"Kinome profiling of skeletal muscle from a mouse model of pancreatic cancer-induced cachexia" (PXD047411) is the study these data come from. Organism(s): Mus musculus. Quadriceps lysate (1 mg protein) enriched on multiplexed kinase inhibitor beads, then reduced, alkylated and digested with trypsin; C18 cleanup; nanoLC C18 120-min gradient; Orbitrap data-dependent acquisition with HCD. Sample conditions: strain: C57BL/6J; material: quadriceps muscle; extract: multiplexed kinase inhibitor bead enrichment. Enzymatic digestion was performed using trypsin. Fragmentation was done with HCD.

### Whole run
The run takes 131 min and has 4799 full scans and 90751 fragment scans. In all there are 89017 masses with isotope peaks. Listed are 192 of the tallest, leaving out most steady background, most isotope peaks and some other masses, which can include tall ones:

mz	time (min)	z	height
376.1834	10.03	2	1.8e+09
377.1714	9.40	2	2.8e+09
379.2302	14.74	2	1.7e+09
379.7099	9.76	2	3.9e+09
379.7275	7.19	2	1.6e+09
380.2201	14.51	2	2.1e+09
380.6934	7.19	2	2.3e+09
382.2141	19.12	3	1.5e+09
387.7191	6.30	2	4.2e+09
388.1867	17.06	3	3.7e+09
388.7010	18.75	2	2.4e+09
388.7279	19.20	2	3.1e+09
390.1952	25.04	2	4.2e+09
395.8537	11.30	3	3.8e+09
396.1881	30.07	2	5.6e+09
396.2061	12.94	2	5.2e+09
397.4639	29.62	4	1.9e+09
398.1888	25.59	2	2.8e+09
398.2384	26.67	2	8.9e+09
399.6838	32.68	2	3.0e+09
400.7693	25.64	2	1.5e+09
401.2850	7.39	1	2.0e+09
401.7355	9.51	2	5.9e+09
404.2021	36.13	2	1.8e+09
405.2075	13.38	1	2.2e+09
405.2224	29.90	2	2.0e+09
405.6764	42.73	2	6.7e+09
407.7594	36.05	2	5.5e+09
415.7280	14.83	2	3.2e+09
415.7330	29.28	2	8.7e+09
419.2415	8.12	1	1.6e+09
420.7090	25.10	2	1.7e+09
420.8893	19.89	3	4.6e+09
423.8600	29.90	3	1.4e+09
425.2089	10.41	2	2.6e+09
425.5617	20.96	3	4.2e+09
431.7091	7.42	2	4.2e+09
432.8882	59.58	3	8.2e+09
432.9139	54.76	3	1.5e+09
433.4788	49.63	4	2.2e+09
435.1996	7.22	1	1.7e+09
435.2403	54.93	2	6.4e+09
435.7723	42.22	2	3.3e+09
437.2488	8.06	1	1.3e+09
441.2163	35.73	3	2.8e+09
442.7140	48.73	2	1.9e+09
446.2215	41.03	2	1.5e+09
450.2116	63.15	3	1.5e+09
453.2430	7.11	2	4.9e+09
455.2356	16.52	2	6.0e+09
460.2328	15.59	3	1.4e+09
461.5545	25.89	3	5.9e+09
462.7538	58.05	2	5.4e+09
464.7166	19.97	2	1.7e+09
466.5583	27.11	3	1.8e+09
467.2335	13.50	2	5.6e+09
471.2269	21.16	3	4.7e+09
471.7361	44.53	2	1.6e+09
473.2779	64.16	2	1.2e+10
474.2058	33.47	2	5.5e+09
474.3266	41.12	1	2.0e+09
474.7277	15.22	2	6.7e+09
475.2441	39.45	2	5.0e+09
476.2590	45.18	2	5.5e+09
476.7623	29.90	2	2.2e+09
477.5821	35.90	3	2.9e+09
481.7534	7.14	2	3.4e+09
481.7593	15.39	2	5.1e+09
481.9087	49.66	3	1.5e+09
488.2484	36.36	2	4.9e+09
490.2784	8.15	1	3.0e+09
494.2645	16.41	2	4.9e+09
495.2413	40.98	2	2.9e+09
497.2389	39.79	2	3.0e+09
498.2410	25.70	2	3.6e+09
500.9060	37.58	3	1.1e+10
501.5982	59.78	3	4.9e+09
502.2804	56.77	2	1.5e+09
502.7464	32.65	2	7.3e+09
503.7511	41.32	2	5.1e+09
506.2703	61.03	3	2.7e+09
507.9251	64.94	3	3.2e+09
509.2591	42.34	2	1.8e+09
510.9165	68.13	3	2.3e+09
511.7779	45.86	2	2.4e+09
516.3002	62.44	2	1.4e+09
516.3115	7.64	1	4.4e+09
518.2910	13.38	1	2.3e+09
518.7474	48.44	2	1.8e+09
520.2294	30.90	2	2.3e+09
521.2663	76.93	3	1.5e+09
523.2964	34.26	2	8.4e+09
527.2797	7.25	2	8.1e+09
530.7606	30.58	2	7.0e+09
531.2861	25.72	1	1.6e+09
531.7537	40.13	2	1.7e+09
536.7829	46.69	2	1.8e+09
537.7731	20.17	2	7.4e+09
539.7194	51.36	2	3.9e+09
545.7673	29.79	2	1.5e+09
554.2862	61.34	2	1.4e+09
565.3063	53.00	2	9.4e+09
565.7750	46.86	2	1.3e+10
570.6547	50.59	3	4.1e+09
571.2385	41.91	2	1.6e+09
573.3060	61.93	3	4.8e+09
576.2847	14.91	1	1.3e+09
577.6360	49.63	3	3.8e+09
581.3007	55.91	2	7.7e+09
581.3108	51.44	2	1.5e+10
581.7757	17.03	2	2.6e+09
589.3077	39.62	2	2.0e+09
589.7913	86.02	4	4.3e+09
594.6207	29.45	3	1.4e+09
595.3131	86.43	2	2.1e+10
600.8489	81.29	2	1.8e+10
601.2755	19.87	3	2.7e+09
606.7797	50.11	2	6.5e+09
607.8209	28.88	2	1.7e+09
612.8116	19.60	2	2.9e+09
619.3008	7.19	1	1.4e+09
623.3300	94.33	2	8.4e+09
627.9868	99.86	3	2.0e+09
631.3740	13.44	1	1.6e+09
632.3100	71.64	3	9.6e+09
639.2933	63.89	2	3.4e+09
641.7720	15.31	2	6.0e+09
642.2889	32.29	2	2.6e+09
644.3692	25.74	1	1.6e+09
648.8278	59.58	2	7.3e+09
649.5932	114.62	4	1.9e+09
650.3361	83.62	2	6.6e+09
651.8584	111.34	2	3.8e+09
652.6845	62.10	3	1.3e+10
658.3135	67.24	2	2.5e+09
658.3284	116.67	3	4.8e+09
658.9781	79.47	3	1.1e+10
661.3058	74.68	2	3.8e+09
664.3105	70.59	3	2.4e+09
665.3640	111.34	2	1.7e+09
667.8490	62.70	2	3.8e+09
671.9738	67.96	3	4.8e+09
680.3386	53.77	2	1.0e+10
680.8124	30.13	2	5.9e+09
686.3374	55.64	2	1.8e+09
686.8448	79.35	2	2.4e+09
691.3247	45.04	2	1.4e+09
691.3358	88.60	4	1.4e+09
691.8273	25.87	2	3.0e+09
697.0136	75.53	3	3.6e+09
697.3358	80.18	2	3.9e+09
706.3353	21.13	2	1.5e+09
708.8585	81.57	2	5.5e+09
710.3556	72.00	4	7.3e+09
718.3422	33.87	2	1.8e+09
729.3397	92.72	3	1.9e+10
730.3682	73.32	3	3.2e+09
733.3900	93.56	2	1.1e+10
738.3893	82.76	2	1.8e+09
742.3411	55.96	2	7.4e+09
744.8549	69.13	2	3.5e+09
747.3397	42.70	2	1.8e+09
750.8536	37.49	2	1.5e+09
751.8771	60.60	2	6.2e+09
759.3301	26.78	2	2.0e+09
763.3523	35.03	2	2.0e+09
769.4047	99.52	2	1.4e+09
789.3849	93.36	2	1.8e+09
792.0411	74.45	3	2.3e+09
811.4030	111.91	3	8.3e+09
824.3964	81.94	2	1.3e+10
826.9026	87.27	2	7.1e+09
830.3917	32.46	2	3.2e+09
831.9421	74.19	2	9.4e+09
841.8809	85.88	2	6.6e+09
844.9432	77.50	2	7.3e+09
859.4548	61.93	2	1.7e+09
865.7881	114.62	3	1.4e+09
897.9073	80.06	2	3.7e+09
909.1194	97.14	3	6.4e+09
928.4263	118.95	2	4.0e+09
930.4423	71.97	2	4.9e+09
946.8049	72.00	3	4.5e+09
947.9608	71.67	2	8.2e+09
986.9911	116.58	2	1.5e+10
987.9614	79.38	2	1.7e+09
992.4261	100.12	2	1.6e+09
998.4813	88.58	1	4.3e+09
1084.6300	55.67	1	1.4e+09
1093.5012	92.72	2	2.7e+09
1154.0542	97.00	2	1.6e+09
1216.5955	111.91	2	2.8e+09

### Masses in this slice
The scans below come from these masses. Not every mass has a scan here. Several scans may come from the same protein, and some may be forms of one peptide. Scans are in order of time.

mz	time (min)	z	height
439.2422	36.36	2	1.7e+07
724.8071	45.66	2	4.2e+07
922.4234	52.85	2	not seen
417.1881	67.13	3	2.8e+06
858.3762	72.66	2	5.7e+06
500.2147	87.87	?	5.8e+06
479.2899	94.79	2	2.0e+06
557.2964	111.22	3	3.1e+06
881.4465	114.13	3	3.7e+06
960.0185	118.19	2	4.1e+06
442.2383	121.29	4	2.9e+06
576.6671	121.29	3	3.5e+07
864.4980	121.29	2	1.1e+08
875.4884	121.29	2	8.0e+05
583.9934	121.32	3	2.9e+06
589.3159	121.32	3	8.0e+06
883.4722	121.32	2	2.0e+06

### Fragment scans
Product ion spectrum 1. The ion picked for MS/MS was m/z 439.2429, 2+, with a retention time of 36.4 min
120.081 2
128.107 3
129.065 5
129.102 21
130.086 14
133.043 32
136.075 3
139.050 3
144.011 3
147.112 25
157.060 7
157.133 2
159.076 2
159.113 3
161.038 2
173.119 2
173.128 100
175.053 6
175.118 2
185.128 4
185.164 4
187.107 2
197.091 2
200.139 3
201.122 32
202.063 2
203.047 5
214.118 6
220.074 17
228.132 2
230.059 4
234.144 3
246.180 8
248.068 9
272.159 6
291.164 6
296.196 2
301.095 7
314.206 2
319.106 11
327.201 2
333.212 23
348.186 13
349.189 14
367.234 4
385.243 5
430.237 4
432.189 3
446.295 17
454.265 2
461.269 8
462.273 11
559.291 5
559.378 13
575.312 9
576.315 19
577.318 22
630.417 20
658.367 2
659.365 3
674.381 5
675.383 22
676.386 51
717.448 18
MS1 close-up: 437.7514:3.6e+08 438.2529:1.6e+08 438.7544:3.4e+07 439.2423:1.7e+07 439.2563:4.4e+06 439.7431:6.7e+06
Leading candidate: C[Carbamidomethyl]SALLSVK (0.99)
Peak labels:
120.081 2 none
128.107 3 none
129.065 5 none
129.102 21 y1-H2O
130.086 14 y1-NH3
133.043 32 a1
136.075 3 none
139.050 3 none
144.011 3 none
147.112 25 y1
157.060 7 none
157.133 2 none
159.076 2 none
159.113 3 none
161.038 2 none
173.119 2 none
173.128 100 none
175.053 6 none
175.118 2 none
185.128 4 none
185.164 4 none
187.107 2 none
197.091 2 none
200.139 3 none
201.122 32 none
202.063 2 none
203.047 5 none
214.118 6 none
220.074 17 a2
228.132 2 none
230.059 4 b2-H2O
234.144 3 none
246.180 8 y2
248.068 9 b2
272.159 6 internal SAL
291.164 6 none
296.196 2 internal LLS-H2O
301.095 7 b3-H2O
314.206 2 internal LLS
319.106 11 b3
327.201 2 none
333.212 23 y3
348.186 13 none
349.189 14 none
367.234 4 none
385.243 5 internal SALL
430.237 4 parent-H2O^2
432.189 3 b4
446.295 17 y4
454.265 2 none
461.269 8 none
462.273 11 none
559.291 5 none
559.378 13 y5
575.312 9 none
576.315 19 none
577.318 22 none
630.417 20 y6
658.367 2 none
659.365 3 none
674.381 5 none
675.383 22 none
676.386 51 none
717.448 18 y7

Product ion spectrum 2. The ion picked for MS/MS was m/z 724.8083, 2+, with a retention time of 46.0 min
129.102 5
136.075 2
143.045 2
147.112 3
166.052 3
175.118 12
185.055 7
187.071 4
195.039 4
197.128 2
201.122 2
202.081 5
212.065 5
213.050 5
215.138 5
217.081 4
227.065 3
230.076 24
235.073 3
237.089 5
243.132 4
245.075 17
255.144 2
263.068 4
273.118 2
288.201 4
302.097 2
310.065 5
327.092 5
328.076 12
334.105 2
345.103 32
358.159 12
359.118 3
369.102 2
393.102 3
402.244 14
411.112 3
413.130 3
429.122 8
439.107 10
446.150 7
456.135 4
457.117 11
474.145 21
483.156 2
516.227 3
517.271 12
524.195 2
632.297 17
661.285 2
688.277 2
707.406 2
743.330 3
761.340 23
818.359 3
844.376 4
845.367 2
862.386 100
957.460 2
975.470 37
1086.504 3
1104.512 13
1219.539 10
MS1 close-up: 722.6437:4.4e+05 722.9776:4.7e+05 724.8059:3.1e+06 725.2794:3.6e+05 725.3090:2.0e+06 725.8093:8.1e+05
Leading candidate: DNDEITEDDNIR (0.99)
Peak labels:
129.102 5 none
136.075 2 none
143.045 2 none
147.112 3 none
166.052 3 none
175.118 12 y1
185.055 7 none
187.071 4 none
195.039 4 none
197.128 2 internal IT-H2O
201.122 2 none
202.081 5 a2
212.065 5 b2-H2O
213.050 5 b2-NH3
215.138 5 internal IT
217.081 4 internal DE-CO
227.065 3 internal DE-H2O
230.076 24 b2
235.073 3 none
237.089 5 none
243.132 4 internal EI
245.075 17 internal DE
255.144 2 none
263.068 4 none
273.118 2 none
288.201 4 y2
302.097 2 none
310.065 5 none
327.092 5 b3-H2O
328.076 12 b3-NH3
334.105 2 none
345.103 32 b3
358.159 12 internal DEI
359.118 3 internal NDE
369.102 2 none
393.102 3 none
402.244 14 y3
411.112 3 none
413.130 3 none
429.122 8 none
439.107 10 none
446.150 7 a4
456.135 4 b4-H2O
457.117 11 b4-NH3
474.145 21 b4
483.156 2 none
516.227 3 none
517.271 12 y4
524.195 2 none
632.297 17 y5
661.285 2 none
688.277 2 b6
707.406 2 none
743.330 3 y6-H2O
761.340 23 y6
818.359 3 none
844.376 4 y7-H2O
845.367 2 y7-NH3
862.386 100 y7
957.460 2 y8-H2O
975.470 37 y8
1086.504 3 y9-H2O
1104.512 13 y9
1219.539 10 y10

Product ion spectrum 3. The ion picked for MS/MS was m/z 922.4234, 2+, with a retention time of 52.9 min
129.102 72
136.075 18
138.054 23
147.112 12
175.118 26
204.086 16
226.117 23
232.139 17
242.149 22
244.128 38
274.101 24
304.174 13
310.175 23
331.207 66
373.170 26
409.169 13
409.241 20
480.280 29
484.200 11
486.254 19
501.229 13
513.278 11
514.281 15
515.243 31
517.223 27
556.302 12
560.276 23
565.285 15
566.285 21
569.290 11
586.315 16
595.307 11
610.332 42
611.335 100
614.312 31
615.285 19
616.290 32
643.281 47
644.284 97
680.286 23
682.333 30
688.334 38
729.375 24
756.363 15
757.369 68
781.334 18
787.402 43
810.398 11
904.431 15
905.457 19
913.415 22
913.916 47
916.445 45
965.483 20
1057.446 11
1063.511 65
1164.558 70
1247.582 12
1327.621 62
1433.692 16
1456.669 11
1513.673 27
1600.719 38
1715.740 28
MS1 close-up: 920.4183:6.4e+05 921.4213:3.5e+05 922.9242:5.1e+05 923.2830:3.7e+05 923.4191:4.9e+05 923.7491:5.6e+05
Leading candidate: KDSGEYTFEVQNDVGR (0.99)
Peak labels:
129.102 72 none
136.075 18 imm. Y
138.054 23 none
147.112 12 none
175.118 26 y1
204.086 16 none
226.117 23 b2-H2O
232.139 17 y2
242.149 22 none
244.128 38 b2
274.101 24 internal SGE
304.174 13 none
310.175 23 none
331.207 66 y3
373.170 26 none
409.169 13 none
409.241 20 none
480.280 29 none
484.200 11 none
486.254 19 none
501.229 13 none
513.278 11 none
514.281 15 none
515.243 31 none
517.223 27 b5
556.302 12 none
560.276 23 y5
565.285 15 none
566.285 21 none
569.290 11 none
586.315 16 none
595.307 11 none
610.332 42 none
611.335 100 none
614.312 31 none
615.285 19 none
616.290 32 none
643.281 47 none
644.284 97 none
680.286 23 b6
682.333 30 none
688.334 38 y6
729.375 24 none
756.363 15 none
757.369 68 none
781.334 18 b7
787.402 43 y7
810.398 11 none
904.431 15 none
905.457 19 none
913.415 22 parent-H2O^2
913.916 47 parent-NH3^2
916.445 45 y8
965.483 20 none
1057.446 11 b9
1063.511 65 y9
1164.558 70 y10
1247.582 12 none
1327.621 62 y11
1433.692 16 none
1456.669 11 y12
1513.673 27 none
1600.719 38 y14
1715.740 28 y15

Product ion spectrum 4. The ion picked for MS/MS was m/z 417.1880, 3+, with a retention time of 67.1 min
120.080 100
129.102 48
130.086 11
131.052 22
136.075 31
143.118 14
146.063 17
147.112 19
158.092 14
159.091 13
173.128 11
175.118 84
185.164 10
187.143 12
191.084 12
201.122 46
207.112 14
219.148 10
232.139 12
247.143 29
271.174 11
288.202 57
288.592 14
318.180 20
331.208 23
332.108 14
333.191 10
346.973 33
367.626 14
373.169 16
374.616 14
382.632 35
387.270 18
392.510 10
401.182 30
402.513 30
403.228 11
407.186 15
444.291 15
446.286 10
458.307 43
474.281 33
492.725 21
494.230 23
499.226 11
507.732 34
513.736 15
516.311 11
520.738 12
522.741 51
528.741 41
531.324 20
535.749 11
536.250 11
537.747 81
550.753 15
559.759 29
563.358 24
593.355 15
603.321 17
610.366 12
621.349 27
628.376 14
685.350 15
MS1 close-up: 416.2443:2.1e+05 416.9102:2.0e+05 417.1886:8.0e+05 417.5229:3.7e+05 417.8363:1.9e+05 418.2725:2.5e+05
Leading candidate: MSFAESTAVLR + a calcium ion in place of two protons (+37.947 Da) (site open) (0.90)
Peak labels:
120.080 100 imm. F
129.102 48 none
130.086 11 none
131.052 22 none
136.075 31 none
143.118 14 none
146.063 17 none
147.112 19 none
158.092 14 y1-NH3
159.091 13 none
173.128 11 none
175.118 84 y1
185.164 10 none
187.143 12 none
191.084 12 a2
201.122 46 none
207.112 14 none
219.148 10 none
232.139 12 none
247.143 29 none
271.174 11 y2-NH3
288.202 57 y2
288.592 14 none
318.180 20 none
331.208 23 none
332.108 14 none
333.191 10 none
346.973 33 none
367.626 14 none
373.169 16 none
374.616 14 none
382.632 35 none
387.270 18 y3
392.510 10 none
401.182 30 none
402.513 30 none
403.228 11 none
407.186 15 none
444.291 15 none
446.286 10 none
458.307 43 y4
474.281 33 none
492.725 21 none
494.230 23 none
499.226 11 none
507.732 34 y9-NH3^2
513.736 15 none
516.311 11 none
520.738 12 none
522.741 51 none
528.741 41 none
531.324 20 none
535.749 11 none
536.250 11 none
537.747 81 none
550.753 15 y10-H2O^2
559.759 29 y10^2
563.358 24 none
593.355 15 none
603.321 17 none
610.366 12 none
621.349 27 none
628.376 14 y6-H2O
685.350 15 none

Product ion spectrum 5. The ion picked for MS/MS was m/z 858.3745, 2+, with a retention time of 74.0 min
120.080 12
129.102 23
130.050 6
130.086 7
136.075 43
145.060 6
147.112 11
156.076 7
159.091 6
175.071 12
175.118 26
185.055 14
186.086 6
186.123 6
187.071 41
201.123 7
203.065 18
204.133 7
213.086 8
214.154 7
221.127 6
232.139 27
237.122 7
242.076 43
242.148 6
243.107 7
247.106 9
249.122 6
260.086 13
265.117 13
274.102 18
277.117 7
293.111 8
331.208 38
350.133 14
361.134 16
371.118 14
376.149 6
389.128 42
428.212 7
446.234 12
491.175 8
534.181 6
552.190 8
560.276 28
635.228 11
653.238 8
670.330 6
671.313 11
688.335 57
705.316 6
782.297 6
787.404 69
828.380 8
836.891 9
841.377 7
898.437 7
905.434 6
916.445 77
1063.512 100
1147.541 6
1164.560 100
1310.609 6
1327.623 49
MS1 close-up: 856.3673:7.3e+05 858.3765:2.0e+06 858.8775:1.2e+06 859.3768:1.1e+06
Compared with scan 3, this peptide measures about 128.10 Da lighter. Shared peaks include that scan's y3, y5, y6, y7, y8, y9, y10 and y11. Shifted by that mass: scan 3's b5 to 389.128 (b4 here), b6 to 552.190 (b5 here), b7 to 653.238 (b6 here).
Leading candidate: DSGEYTFEVQNDVGR (0.99)
Peak labels:
120.080 12 imm. F
129.102 23 none
130.050 6 none
130.086 7 none
136.075 43 imm. Y
145.060 6 internal SG
147.112 11 none
156.076 7 none
159.091 6 none
175.071 12 a2
175.118 26 y1
185.055 14 b2-H2O
186.086 6 none
186.123 6 none
187.071 41 internal GE
201.123 7 none
203.065 18 b2
204.133 7 none
213.086 8 none
214.154 7 none
221.127 6 internal TF-CO
232.139 27 y2
237.122 7 internal YT-CO
242.076 43 b3-H2O
242.148 6 none
243.107 7 internal QN
247.106 9 internal YT-H2O
249.122 6 internal TF
260.086 13 b3
265.117 13 internal YT
274.102 18 internal SGE
277.117 7 internal FE
293.111 8 internal EY
331.208 38 y3
350.133 14 internal GEY
361.134 16 a4
371.118 14 b4-H2O
376.149 6 none
389.128 42 b4
428.212 7 none
446.234 12 y4
491.175 8 none
534.181 6 b5-H2O
552.190 8 b5
560.276 28 y5
635.228 11 b6-H2O
653.238 8 b6
670.330 6 y6-H2O
671.313 11 y6-NH3
688.335 57 y6
705.316 6 none
782.297 6 b7-H2O
787.404 69 y7
828.380 8 none
836.891 9 none
841.377 7 none
898.437 7 y8-H2O
905.434 6 none
916.445 77 y8
1063.512 100 y9
1147.541 6 y10-NH3
1164.560 100 y10
1310.609 6 none
1327.623 49 y11

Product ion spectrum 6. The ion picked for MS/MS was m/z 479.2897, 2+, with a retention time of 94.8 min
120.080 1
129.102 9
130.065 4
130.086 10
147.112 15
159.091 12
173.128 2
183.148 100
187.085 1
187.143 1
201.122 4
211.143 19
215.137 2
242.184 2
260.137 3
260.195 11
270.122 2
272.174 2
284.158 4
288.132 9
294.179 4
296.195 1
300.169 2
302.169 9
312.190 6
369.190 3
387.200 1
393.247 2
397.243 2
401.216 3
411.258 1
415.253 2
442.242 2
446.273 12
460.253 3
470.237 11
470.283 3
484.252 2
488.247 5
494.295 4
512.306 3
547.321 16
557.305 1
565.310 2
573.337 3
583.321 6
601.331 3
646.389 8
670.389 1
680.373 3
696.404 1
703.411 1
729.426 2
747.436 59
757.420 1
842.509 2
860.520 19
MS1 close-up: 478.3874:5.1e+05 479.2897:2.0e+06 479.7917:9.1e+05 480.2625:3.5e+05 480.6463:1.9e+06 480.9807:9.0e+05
Leading candidate: PITVTWLK (0.99)
Peak labels:
120.080 1 none
129.102 9 y1-H2O
130.065 4 none
130.086 10 y1-NH3
147.112 15 y1
159.091 12 imm. W
173.128 2 internal TV-CO
183.148 100 a2
187.085 1 none
187.143 1 internal IT-CO
201.122 4 internal TV
211.143 19 b2
215.137 2 internal IT
242.184 2 y2-H2O
260.137 3 internal TW-CO
260.195 11 y2
270.122 2 internal TW-H2O
272.174 2 internal WL-CO
284.158 4 internal TVT-H2O
288.132 9 internal TW
294.179 4 b3-H2O
296.195 1 none
300.169 2 internal WL
302.169 9 internal TVT
312.190 6 b3
369.190 3 internal VTW-H2O
387.200 1 internal VTW
393.247 2 b4-H2O
397.243 2 none
401.216 3 internal TWL
411.258 1 b4
415.253 2 internal ITVT
442.242 2 none
446.273 12 y3
460.253 3 none
470.237 11 none
470.283 3 parent-H2O^2
484.252 2 none
488.247 5 internal TVTW
494.295 4 b5-H2O
512.306 3 b5
547.321 16 y4
557.305 1 none
565.310 2 none
573.337 3 none
583.321 6 none
601.331 3 none
646.389 8 y5
670.389 1 none
680.373 3 b6-H2O
696.404 1 none
703.411 1 none
729.426 2 y6-H2O
747.436 59 y6
757.420 1 none
842.509 2 y7-H2O
860.520 19 y7

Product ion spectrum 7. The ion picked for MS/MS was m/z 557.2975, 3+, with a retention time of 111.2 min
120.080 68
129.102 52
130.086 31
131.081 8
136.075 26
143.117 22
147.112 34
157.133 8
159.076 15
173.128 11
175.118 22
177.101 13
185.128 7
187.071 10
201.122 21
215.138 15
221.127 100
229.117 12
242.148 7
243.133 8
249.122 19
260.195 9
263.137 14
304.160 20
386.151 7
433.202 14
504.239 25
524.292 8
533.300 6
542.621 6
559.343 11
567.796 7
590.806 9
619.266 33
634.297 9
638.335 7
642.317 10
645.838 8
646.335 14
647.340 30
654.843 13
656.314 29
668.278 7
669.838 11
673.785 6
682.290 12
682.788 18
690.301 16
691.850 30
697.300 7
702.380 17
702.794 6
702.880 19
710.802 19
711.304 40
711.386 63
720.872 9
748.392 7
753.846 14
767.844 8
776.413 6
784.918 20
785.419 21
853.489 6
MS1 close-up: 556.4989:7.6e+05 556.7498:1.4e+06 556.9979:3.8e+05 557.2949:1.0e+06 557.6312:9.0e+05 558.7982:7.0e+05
Leading candidate: none found

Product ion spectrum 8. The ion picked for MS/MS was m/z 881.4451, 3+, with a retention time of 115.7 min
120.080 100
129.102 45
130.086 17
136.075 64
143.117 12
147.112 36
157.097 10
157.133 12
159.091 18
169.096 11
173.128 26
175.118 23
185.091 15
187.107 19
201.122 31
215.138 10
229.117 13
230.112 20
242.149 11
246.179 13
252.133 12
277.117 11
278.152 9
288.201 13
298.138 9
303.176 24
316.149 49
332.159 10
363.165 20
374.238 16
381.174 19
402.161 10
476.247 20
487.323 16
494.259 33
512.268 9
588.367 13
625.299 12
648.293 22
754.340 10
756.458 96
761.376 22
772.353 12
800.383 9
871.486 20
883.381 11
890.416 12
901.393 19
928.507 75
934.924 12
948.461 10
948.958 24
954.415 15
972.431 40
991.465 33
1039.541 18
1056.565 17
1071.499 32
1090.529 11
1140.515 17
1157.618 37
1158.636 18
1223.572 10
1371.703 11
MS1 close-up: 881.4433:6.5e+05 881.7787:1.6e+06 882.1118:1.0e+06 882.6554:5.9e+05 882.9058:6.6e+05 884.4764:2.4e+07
Leading candidate: EPATIMEEAVSIDVTQGDPATLQVK (0.99)
Peak labels:
120.080 100 none
129.102 45 y1-H2O
130.086 17 y1-NH3
136.075 64 none
143.117 12 none
147.112 36 y1
157.097 10 none
157.133 12 none
159.091 18 none
169.096 11 internal PA
173.128 26 internal SI-CO
175.118 23 none
185.091 15 none
187.107 19 internal VS
201.122 31 internal SI
215.138 10 internal TI
229.117 13 internal ID
230.112 20 internal TQ
242.149 11 internal LQ
246.179 13 y2
252.133 12 none
277.117 11 none
278.152 9 none
288.201 13 none
298.138 9 b3
303.176 24 none
316.149 49 internal SID
332.159 10 none
363.165 20 none
374.238 16 y3
381.174 19 b4-H2O
402.161 10 internal TQGD
476.247 20 none
487.323 16 y4
494.259 33 b5-H2O
512.268 9 b5
588.367 13 y5
625.299 12 b6-H2O
648.293 22 none
754.340 10 b7-H2O
756.458 96 y7
761.376 22 none
772.353 12 b7
800.383 9 none
871.486 20 y8
883.381 11 b8-H2O
890.416 12 none
901.393 19 b8
928.507 75 y9
934.924 12 none
948.461 10 none
948.958 24 none
954.415 15 b9-H2O
972.431 40 b9
991.465 33 none
1039.541 18 y10-NH3
1056.565 17 y10
1071.499 32 b10
1090.529 11 none
1140.515 17 b11-H2O
1157.618 37 y11
1158.636 18 none
1223.572 10 none
1371.703 11 y13

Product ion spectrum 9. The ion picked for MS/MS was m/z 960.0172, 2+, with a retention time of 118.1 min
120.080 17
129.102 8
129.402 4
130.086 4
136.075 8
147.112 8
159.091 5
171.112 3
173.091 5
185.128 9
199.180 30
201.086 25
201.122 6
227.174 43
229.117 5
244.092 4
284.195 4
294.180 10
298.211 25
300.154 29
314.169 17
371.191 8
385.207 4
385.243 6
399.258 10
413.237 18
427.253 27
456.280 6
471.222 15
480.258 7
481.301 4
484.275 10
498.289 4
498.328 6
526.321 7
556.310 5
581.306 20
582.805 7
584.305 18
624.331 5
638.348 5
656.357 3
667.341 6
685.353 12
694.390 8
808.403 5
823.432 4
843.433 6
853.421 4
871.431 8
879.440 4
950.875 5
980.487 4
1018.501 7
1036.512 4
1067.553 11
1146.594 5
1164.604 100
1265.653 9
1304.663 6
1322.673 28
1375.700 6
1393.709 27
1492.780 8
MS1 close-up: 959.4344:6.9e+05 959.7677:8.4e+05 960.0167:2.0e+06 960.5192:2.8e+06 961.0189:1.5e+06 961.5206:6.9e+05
Leading candidate: LLAEVAGTPPFEITWFK (0.99)
Peak labels:
120.080 17 imm. F
129.102 8 y1-H2O
129.402 4 none
130.086 4 y1-NH3
136.075 8 none
147.112 8 y1
159.091 5 imm. W
171.112 3 internal VA
173.091 5 internal AE-CO
185.128 9 internal LA
199.180 30 a2
201.086 25 internal AE
201.122 6 internal EV-CO
227.174 43 b2
229.117 5 internal EV
244.092 4 none
284.195 4 none
294.180 10 y2
298.211 25 b3
300.154 29 internal AEV
314.169 17 internal LAE
371.191 8 internal AEVA
385.207 4 none
385.243 6 none
399.258 10 a4
413.237 18 internal LAEV
427.253 27 b4
456.280 6 none
471.222 15 internal PPFE
480.258 7 y3
481.301 4 none
484.275 10 none
498.289 4 none
498.328 6 a5
526.321 7 b5
556.310 5 none
581.306 20 y4
582.805 7 y9^2
584.305 18 internal PPFEI
624.331 5 none
638.348 5 none
656.357 3 none
667.341 6 none
685.353 12 internal PPFEIT
694.390 8 y5
808.403 5 none
823.432 4 y6
843.433 6 none
853.421 4 none
871.431 8 none
879.440 4 none
950.875 5 none
980.487 4 none
1018.501 7 none
1036.512 4 none
1067.553 11 y8
1146.594 5 y9-H2O
1164.604 100 y9
1265.653 9 y10
1304.663 6 y11-H2O
1322.673 28 y11
1375.700 6 y12-H2O
1393.709 27 y12
1492.780 8 y13

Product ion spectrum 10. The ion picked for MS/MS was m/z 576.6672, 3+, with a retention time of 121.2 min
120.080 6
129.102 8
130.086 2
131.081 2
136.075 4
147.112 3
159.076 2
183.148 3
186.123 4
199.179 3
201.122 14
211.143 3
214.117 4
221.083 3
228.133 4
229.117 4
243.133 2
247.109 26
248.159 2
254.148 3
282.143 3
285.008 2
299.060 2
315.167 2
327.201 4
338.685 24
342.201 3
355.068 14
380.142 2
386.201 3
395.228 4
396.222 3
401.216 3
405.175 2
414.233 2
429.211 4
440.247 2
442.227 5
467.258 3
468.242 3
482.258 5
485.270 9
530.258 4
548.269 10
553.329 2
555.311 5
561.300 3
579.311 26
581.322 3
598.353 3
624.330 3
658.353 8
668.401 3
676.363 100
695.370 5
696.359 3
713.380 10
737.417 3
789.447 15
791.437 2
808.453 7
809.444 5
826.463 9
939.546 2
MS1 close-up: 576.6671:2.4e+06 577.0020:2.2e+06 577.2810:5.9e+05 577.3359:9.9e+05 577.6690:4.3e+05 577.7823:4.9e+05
Leading candidate: ASINVLDLIIPPSFTK (0.99)
Peak labels:
120.080 6 imm. F
129.102 8 y1-H2O
130.086 2 y1-NH3
131.081 2 a2
136.075 4 none
147.112 3 y1
159.076 2 b2
183.148 3 internal IP-CO
186.123 4 internal NV-CO
199.179 3 none
201.122 14 internal SI
211.143 3 internal IP
214.117 4 internal NV
221.083 3 none
228.133 4 internal IN
229.117 4 internal LD
243.133 2 none
247.109 26 none
248.159 2 y2
254.148 3 b3-H2O
282.143 3 internal PPS
285.008 2 none
299.060 2 none
315.167 2 internal SIN
327.201 4 internal INV
338.685 24 y6^2
342.201 3 internal LDL
355.068 14 none
380.142 2 none
386.201 3 b4
395.228 4 y3
396.222 3 none
401.216 3 none
405.175 2 none
414.233 2 internal SINV
429.211 4 internal PPSF
440.247 2 none
442.227 5 internal NVLD
467.258 3 b5-H2O
468.242 3 b5-NH3
482.258 5 y4
485.270 9 b5
530.258 4 internal PPSFT
548.269 10 none
553.329 2 none
555.311 5 none
561.300 3 y5-H2O
579.311 26 y5
581.322 3 b6-NH3
598.353 3 b6
624.330 3 none
658.353 8 y6-H2O
668.401 3 none
676.363 100 y6
695.370 5 b7-H2O
696.359 3 b7-NH3
713.380 10 b7
737.417 3 none
789.447 15 y7
791.437 2 none
808.453 7 b8-H2O
809.444 5 b8-NH3
826.463 9 b8
939.546 2 b9

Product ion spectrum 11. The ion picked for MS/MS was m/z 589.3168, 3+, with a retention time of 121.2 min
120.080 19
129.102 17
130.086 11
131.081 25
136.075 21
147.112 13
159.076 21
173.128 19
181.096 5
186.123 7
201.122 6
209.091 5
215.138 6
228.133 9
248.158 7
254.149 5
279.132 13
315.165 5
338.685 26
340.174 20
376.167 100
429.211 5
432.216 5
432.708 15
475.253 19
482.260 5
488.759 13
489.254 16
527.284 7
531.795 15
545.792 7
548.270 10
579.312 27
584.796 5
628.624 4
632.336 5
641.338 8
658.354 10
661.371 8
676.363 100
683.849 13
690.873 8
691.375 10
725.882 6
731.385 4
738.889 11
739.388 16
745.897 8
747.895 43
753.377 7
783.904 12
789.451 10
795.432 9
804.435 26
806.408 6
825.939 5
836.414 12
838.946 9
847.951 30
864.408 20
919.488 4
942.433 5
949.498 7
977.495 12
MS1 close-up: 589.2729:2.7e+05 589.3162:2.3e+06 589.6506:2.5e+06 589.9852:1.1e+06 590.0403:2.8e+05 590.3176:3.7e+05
Relative to scan 10, this peptide measures about 37.95 Da heavier. Recurring here: that scan's b2, y1, y2, y4, y5, y6, y6^2 and y7. Moved by the same mass: scan 10's b8 to 864.408, b9 to 977.495.
Leading candidate: ASINVLDLIIPPSFTK plus a calcium ion in place of two protons (+37.947 Da), site not determined (0.90)
Peak labels:
120.080 19 imm. F
129.102 17 y1-H2O
130.086 11 y1-NH3
131.081 25 a2
136.075 21 none
147.112 13 y1
159.076 21 b2
173.128 19 internal SI-CO
181.096 5 none
186.123 7 none
201.122 6 internal SI
209.091 5 none
215.138 6 none
228.133 9 internal IN
248.158 7 y2
254.149 5 b3-H2O
279.132 13 none
315.165 5 internal SIN
338.685 26 y6^2
340.174 20 none
376.167 100 none
429.211 5 internal PPSF
432.216 5 none
432.708 15 none
475.253 19 none
482.260 5 y4
488.759 13 none
489.254 16 none
527.284 7 none
531.795 15 none
545.792 7 none
548.270 10 none
579.312 27 y5
584.796 5 y10^2
628.624 4 none
632.336 5 y11-H2O^2
641.338 8 y11^2
658.354 10 y6-H2O
661.371 8 none
676.363 100 y6
683.849 13 none
690.873 8 y12^2
691.375 10 y12^2 13C
725.882 6 none
731.385 4 none
738.889 11 y13-H2O^2
739.388 16 y13-NH3^2
745.897 8 none
747.895 43 y13^2
753.377 7 none
783.904 12 none
789.451 10 y7
795.432 9 y14-H2O^2
804.435 26 y14^2
806.408 6 none
825.939 5 none
836.414 12 a8
838.946 9 y15-H2O^2
847.951 30 y15^2
864.408 20 b8
919.488 4 none
942.433 5 none
949.498 7 a9
977.495 12 b9

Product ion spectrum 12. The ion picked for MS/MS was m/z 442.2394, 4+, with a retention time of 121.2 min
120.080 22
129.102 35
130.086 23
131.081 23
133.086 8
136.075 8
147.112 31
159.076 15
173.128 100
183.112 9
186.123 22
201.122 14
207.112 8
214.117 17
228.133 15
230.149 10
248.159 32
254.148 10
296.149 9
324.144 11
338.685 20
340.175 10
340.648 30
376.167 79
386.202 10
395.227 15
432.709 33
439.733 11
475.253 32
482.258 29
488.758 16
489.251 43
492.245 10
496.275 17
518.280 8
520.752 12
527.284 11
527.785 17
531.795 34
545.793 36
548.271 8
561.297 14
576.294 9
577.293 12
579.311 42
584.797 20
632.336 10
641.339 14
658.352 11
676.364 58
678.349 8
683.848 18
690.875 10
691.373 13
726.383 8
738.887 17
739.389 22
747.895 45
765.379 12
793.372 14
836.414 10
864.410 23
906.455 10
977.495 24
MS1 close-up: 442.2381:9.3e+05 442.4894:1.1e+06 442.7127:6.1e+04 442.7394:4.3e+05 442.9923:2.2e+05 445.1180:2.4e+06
The same neutral mass as scan 11, at another charge and at about the same time. Shared peaks include scan 11's y4, y5, y6, y6^2, y10^2, y11^2, y12^2 and y13^2.
Leading candidate: ASINVLDLIIPPSFTK plus a calcium ion in place of two protons (+37.947 Da), site not determined (0.90)
Peak labels:
120.080 22 imm. F
129.102 35 y1-H2O
130.086 23 y1-NH3
131.081 23 a2
133.086 8 none
136.075 8 none
147.112 31 y1
159.076 15 b2
173.128 100 internal SI-CO
183.112 9 internal SI-H2O
186.123 22 internal NV-CO
201.122 14 internal SI
207.112 8 none
214.117 17 internal NV
228.133 15 internal IN
230.149 10 y2-H2O
248.159 32 y2
254.148 10 b3-H2O
296.149 9 none
324.144 11 none
338.685 20 y6^2
340.175 10 none
340.648 30 none
376.167 79 none
386.202 10 b4
395.227 15 y3
432.709 33 none
439.733 11 none
475.253 32 none
482.258 29 y4
488.758 16 none
489.251 43 none
492.245 10 none
496.275 17 none
518.280 8 none
520.752 12 none
527.284 11 none
527.785 17 none
531.795 34 none
545.793 36 none
548.271 8 none
561.297 14 y5-H2O
576.294 9 none
577.293 12 none
579.311 42 y5
584.797 20 y10^2
632.336 10 y11-H2O^2
641.339 14 y11^2
658.352 11 y6-H2O
676.364 58 y6
678.349 8 none
683.848 18 none
690.875 10 y12^2
691.373 13 y12^2 13C
726.383 8 none
738.887 17 y13-H2O^2
739.389 22 y13-H2O^2 13C
747.895 45 y13^2
765.379 12 none
793.372 14 none
836.414 10 a8
864.410 23 b8
906.455 10 none
977.495 24 b9

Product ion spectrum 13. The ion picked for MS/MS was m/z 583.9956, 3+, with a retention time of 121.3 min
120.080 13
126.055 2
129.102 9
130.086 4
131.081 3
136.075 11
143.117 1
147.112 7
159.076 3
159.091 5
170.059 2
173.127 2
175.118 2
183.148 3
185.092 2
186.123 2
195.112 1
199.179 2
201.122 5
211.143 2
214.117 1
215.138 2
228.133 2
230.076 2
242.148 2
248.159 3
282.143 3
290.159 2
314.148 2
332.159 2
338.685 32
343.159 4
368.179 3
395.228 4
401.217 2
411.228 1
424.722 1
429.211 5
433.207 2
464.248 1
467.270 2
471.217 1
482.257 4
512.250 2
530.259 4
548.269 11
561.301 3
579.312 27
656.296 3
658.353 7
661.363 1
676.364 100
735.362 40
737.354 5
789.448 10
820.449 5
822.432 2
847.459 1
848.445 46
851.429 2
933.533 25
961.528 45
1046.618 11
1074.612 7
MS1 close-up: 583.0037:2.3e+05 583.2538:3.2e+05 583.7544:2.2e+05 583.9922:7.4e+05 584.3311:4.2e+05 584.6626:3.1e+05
Relative to scan 10, this peptide measures about 21.99 Da heavier. The peaks in common include that scan's y1, y2, y3, y4, y5, y6, y6^2 and y7. Moved by the same mass: that scan's b7 to 735.362, b8 to 848.445, b9 to 961.528.
Leading candidate: ASINVLDLIIPPSFTK plus a sodium ion in place of a proton (+21.982 Da), site not determined (0.90)
Peak labels:
120.080 13 imm. F
126.055 2 none
129.102 9 y1-H2O
130.086 4 y1-NH3
131.081 3 a2
136.075 11 none
143.117 1 none
147.112 7 y1
159.076 3 b2
159.091 5 none
170.059 2 none
173.127 2 internal SI-CO
175.118 2 none
183.148 3 internal IP-CO
185.092 2 internal PS
186.123 2 internal NV-CO
195.112 1 internal PP
199.179 2 none
201.122 5 internal SI
211.143 2 internal IP
214.117 1 internal NV
215.138 2 none
228.133 2 internal IN
230.076 2 none
242.148 2 none
248.159 3 y2
282.143 3 internal PPS
290.159 2 y5^2
314.148 2 internal PSF-H2O
332.159 2 internal PSF
338.685 32 y6^2
343.159 4 none
368.179 3 none
395.228 4 y3
401.217 2 none
411.228 1 none
424.722 1 none
429.211 5 internal PPSF
433.207 2 internal PSFT
464.248 1 y4-H2O
467.270 2 none
471.217 1 none
482.257 4 y4
512.250 2 none
530.259 4 internal PPSFT
548.269 11 none
561.301 3 y5-H2O
579.312 27 y5
656.296 3 none
658.353 7 y6-H2O
661.363 1 none
676.364 100 y6
735.362 40 b7
737.354 5 none
789.448 10 y7
820.449 5 a8
822.432 2 none
847.459 1 none
848.445 46 b8
851.429 2 none
933.533 25 a9
961.528 45 b9
1046.618 11 a10
1074.612 7 b10

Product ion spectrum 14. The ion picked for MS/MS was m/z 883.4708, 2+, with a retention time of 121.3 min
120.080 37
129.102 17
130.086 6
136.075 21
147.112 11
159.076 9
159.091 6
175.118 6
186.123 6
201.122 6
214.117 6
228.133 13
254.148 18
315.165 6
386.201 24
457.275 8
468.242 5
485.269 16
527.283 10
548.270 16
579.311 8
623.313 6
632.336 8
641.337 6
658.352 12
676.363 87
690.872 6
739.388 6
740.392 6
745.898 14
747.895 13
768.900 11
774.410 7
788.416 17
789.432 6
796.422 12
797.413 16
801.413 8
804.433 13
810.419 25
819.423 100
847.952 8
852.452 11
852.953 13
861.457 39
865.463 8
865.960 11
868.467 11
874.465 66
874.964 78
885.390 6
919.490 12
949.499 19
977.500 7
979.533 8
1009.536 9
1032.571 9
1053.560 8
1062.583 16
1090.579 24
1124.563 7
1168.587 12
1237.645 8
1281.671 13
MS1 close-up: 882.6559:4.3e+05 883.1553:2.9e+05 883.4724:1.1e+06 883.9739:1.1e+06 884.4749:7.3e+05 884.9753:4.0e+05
The same neutral mass and time as scan 11, whose y5, y6, y7, y11^2, y12^2, y13^2, y14^2 and y15^2 recur. So it is probably the same peptide, although on its own this scan gives no match.
Leading candidate: no confident match

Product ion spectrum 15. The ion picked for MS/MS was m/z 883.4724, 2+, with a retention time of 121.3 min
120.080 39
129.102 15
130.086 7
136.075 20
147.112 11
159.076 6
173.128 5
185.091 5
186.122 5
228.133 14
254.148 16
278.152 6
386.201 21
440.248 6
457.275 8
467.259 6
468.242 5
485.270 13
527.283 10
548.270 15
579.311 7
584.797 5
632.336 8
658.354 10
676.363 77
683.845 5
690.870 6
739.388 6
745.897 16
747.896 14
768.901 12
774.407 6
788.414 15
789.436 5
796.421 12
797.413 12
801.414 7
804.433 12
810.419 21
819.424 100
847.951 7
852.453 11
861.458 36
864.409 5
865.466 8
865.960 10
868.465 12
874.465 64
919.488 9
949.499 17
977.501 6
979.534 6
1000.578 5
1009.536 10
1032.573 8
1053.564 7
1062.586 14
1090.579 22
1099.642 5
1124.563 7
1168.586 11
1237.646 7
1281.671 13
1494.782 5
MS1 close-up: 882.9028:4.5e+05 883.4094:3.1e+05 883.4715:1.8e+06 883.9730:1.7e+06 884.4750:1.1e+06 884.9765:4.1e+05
The same neutral mass and time as scan 11, whose y5, y6, y7, y10^2, y12^2, y13^2, y14^2 and y15^2 are here too. So it is probably the same peptide, though this scan can't settle it alone.
Leading candidate: no peptide assigned

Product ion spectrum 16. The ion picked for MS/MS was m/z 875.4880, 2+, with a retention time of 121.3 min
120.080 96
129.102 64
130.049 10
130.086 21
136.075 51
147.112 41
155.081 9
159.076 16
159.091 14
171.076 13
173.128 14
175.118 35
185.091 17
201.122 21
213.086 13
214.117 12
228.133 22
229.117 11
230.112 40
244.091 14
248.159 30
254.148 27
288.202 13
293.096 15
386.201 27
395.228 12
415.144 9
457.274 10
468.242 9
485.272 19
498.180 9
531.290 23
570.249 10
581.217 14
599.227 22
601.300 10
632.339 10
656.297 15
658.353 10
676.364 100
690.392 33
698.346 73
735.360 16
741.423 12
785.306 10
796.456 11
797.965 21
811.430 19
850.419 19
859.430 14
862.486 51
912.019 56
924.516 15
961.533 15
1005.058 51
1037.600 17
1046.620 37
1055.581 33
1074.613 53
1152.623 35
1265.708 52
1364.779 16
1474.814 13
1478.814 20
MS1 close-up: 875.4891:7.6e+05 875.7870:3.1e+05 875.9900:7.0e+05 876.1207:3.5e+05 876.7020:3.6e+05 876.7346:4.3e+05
Same neutral mass as scan 13, in a different charge state and at about the same time. Recurring here: that scan's b2, b7, b9, b10, y1, y2, y3 and y6.
Leading candidate: ASINVLDLIIPPSFTK plus a sodium ion in place of a proton (+21.982 Da), site not determined (0.90)
Peak labels:
120.080 96 imm. F
129.102 64 y1-H2O
130.049 10 none
130.086 21 y1-NH3
136.075 51 none
147.112 41 y1
155.081 9 none
159.076 16 b2
159.091 14 none
171.076 13 none
173.128 14 none
175.118 35 none
185.091 17 none
201.122 21 none
213.086 13 none
214.117 12 none
228.133 22 none
229.117 11 none
230.112 40 none
244.091 14 none
248.159 30 y2
254.148 27 b3-H2O
288.202 13 none
293.096 15 none
386.201 27 b4
395.228 12 y3
415.144 9 none
457.274 10 a5
468.242 9 b5-NH3
485.272 19 b5
498.180 9 none
531.290 23 none
570.249 10 none
581.217 14 none
599.227 22 none
601.300 10 none
632.339 10 none
656.297 15 none
658.353 10 y6-H2O
676.364 100 y6
690.392 33 none
698.346 73 none
735.360 16 b7
741.423 12 none
785.306 10 none
796.456 11 y14^2
797.965 21 none
811.430 19 none
850.419 19 none
859.430 14 none
862.486 51 none
912.019 56 none
924.516 15 none
961.533 15 b9
1005.058 51 none
1037.600 17 none
1046.620 37 a10
1055.581 33 none
1074.613 53 b10
1152.623 35 y10
1265.708 52 y11
1364.779 16 y12
1474.814 13 none
1478.814 20 y13

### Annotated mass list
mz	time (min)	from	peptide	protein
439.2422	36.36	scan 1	C[Carbamidomethyl]SALLSVK	Ttn
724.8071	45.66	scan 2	DNDEITEDDNIR	Ttn
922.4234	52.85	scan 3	KDSGEYTFEVQNDVGR	Ttn
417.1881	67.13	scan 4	MSFAESTAVLR with a calcium ion in place of two protons (+37.947 Da); the site is not settled	Ttn
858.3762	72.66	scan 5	DSGEYTFEVQNDVGR	Ttn
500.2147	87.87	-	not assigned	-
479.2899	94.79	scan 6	PITVTWLK	Ttn
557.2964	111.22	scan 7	not assigned	-
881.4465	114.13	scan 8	EPATIMEEAVSIDVTQGDPATLQVK	Ttn
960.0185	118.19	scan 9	LLAEVAGTPPFEITWFK	Ttn
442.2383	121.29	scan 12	ASINVLDLIIPPSFTK and a calcium ion in place of two protons (+37.947 Da), position not fixed by the fragments	Ttn
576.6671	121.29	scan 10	ASINVLDLIIPPSFTK	Ttn
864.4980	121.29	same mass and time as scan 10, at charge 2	ASINVLDLIIPPSFTK	Ttn
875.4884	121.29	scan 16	ASINVLDLIIPPSFTK, carrying a sodium ion in place of a proton (+21.982 Da) at an undetermined site	Ttn
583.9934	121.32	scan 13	ASINVLDLIIPPSFTK with a sodium ion in place of a proton (+21.982 Da) (unlocalised)	Ttn
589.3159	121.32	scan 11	ASINVLDLIIPPSFTK with a calcium ion in place of two protons (+37.947 Da) (unlocalised)	Ttn
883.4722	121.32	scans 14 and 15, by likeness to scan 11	ASINVLDLIIPPSFTK and a calcium ion in place of two protons (+37.947 Da), position not fixed by the fragments	Ttn

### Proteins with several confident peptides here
- Scans 1, 2, 3, 4, 5, 6, 8, 9, 10, 11, 12, 13 and 16: 9 peptides of Titin (Ttn, A2ASS6). These scans cover residues 5236-5246, 5300-5316, 5402-5421, 5457-5489, 5532-5547 and 5552-5567 of its 35213 residues.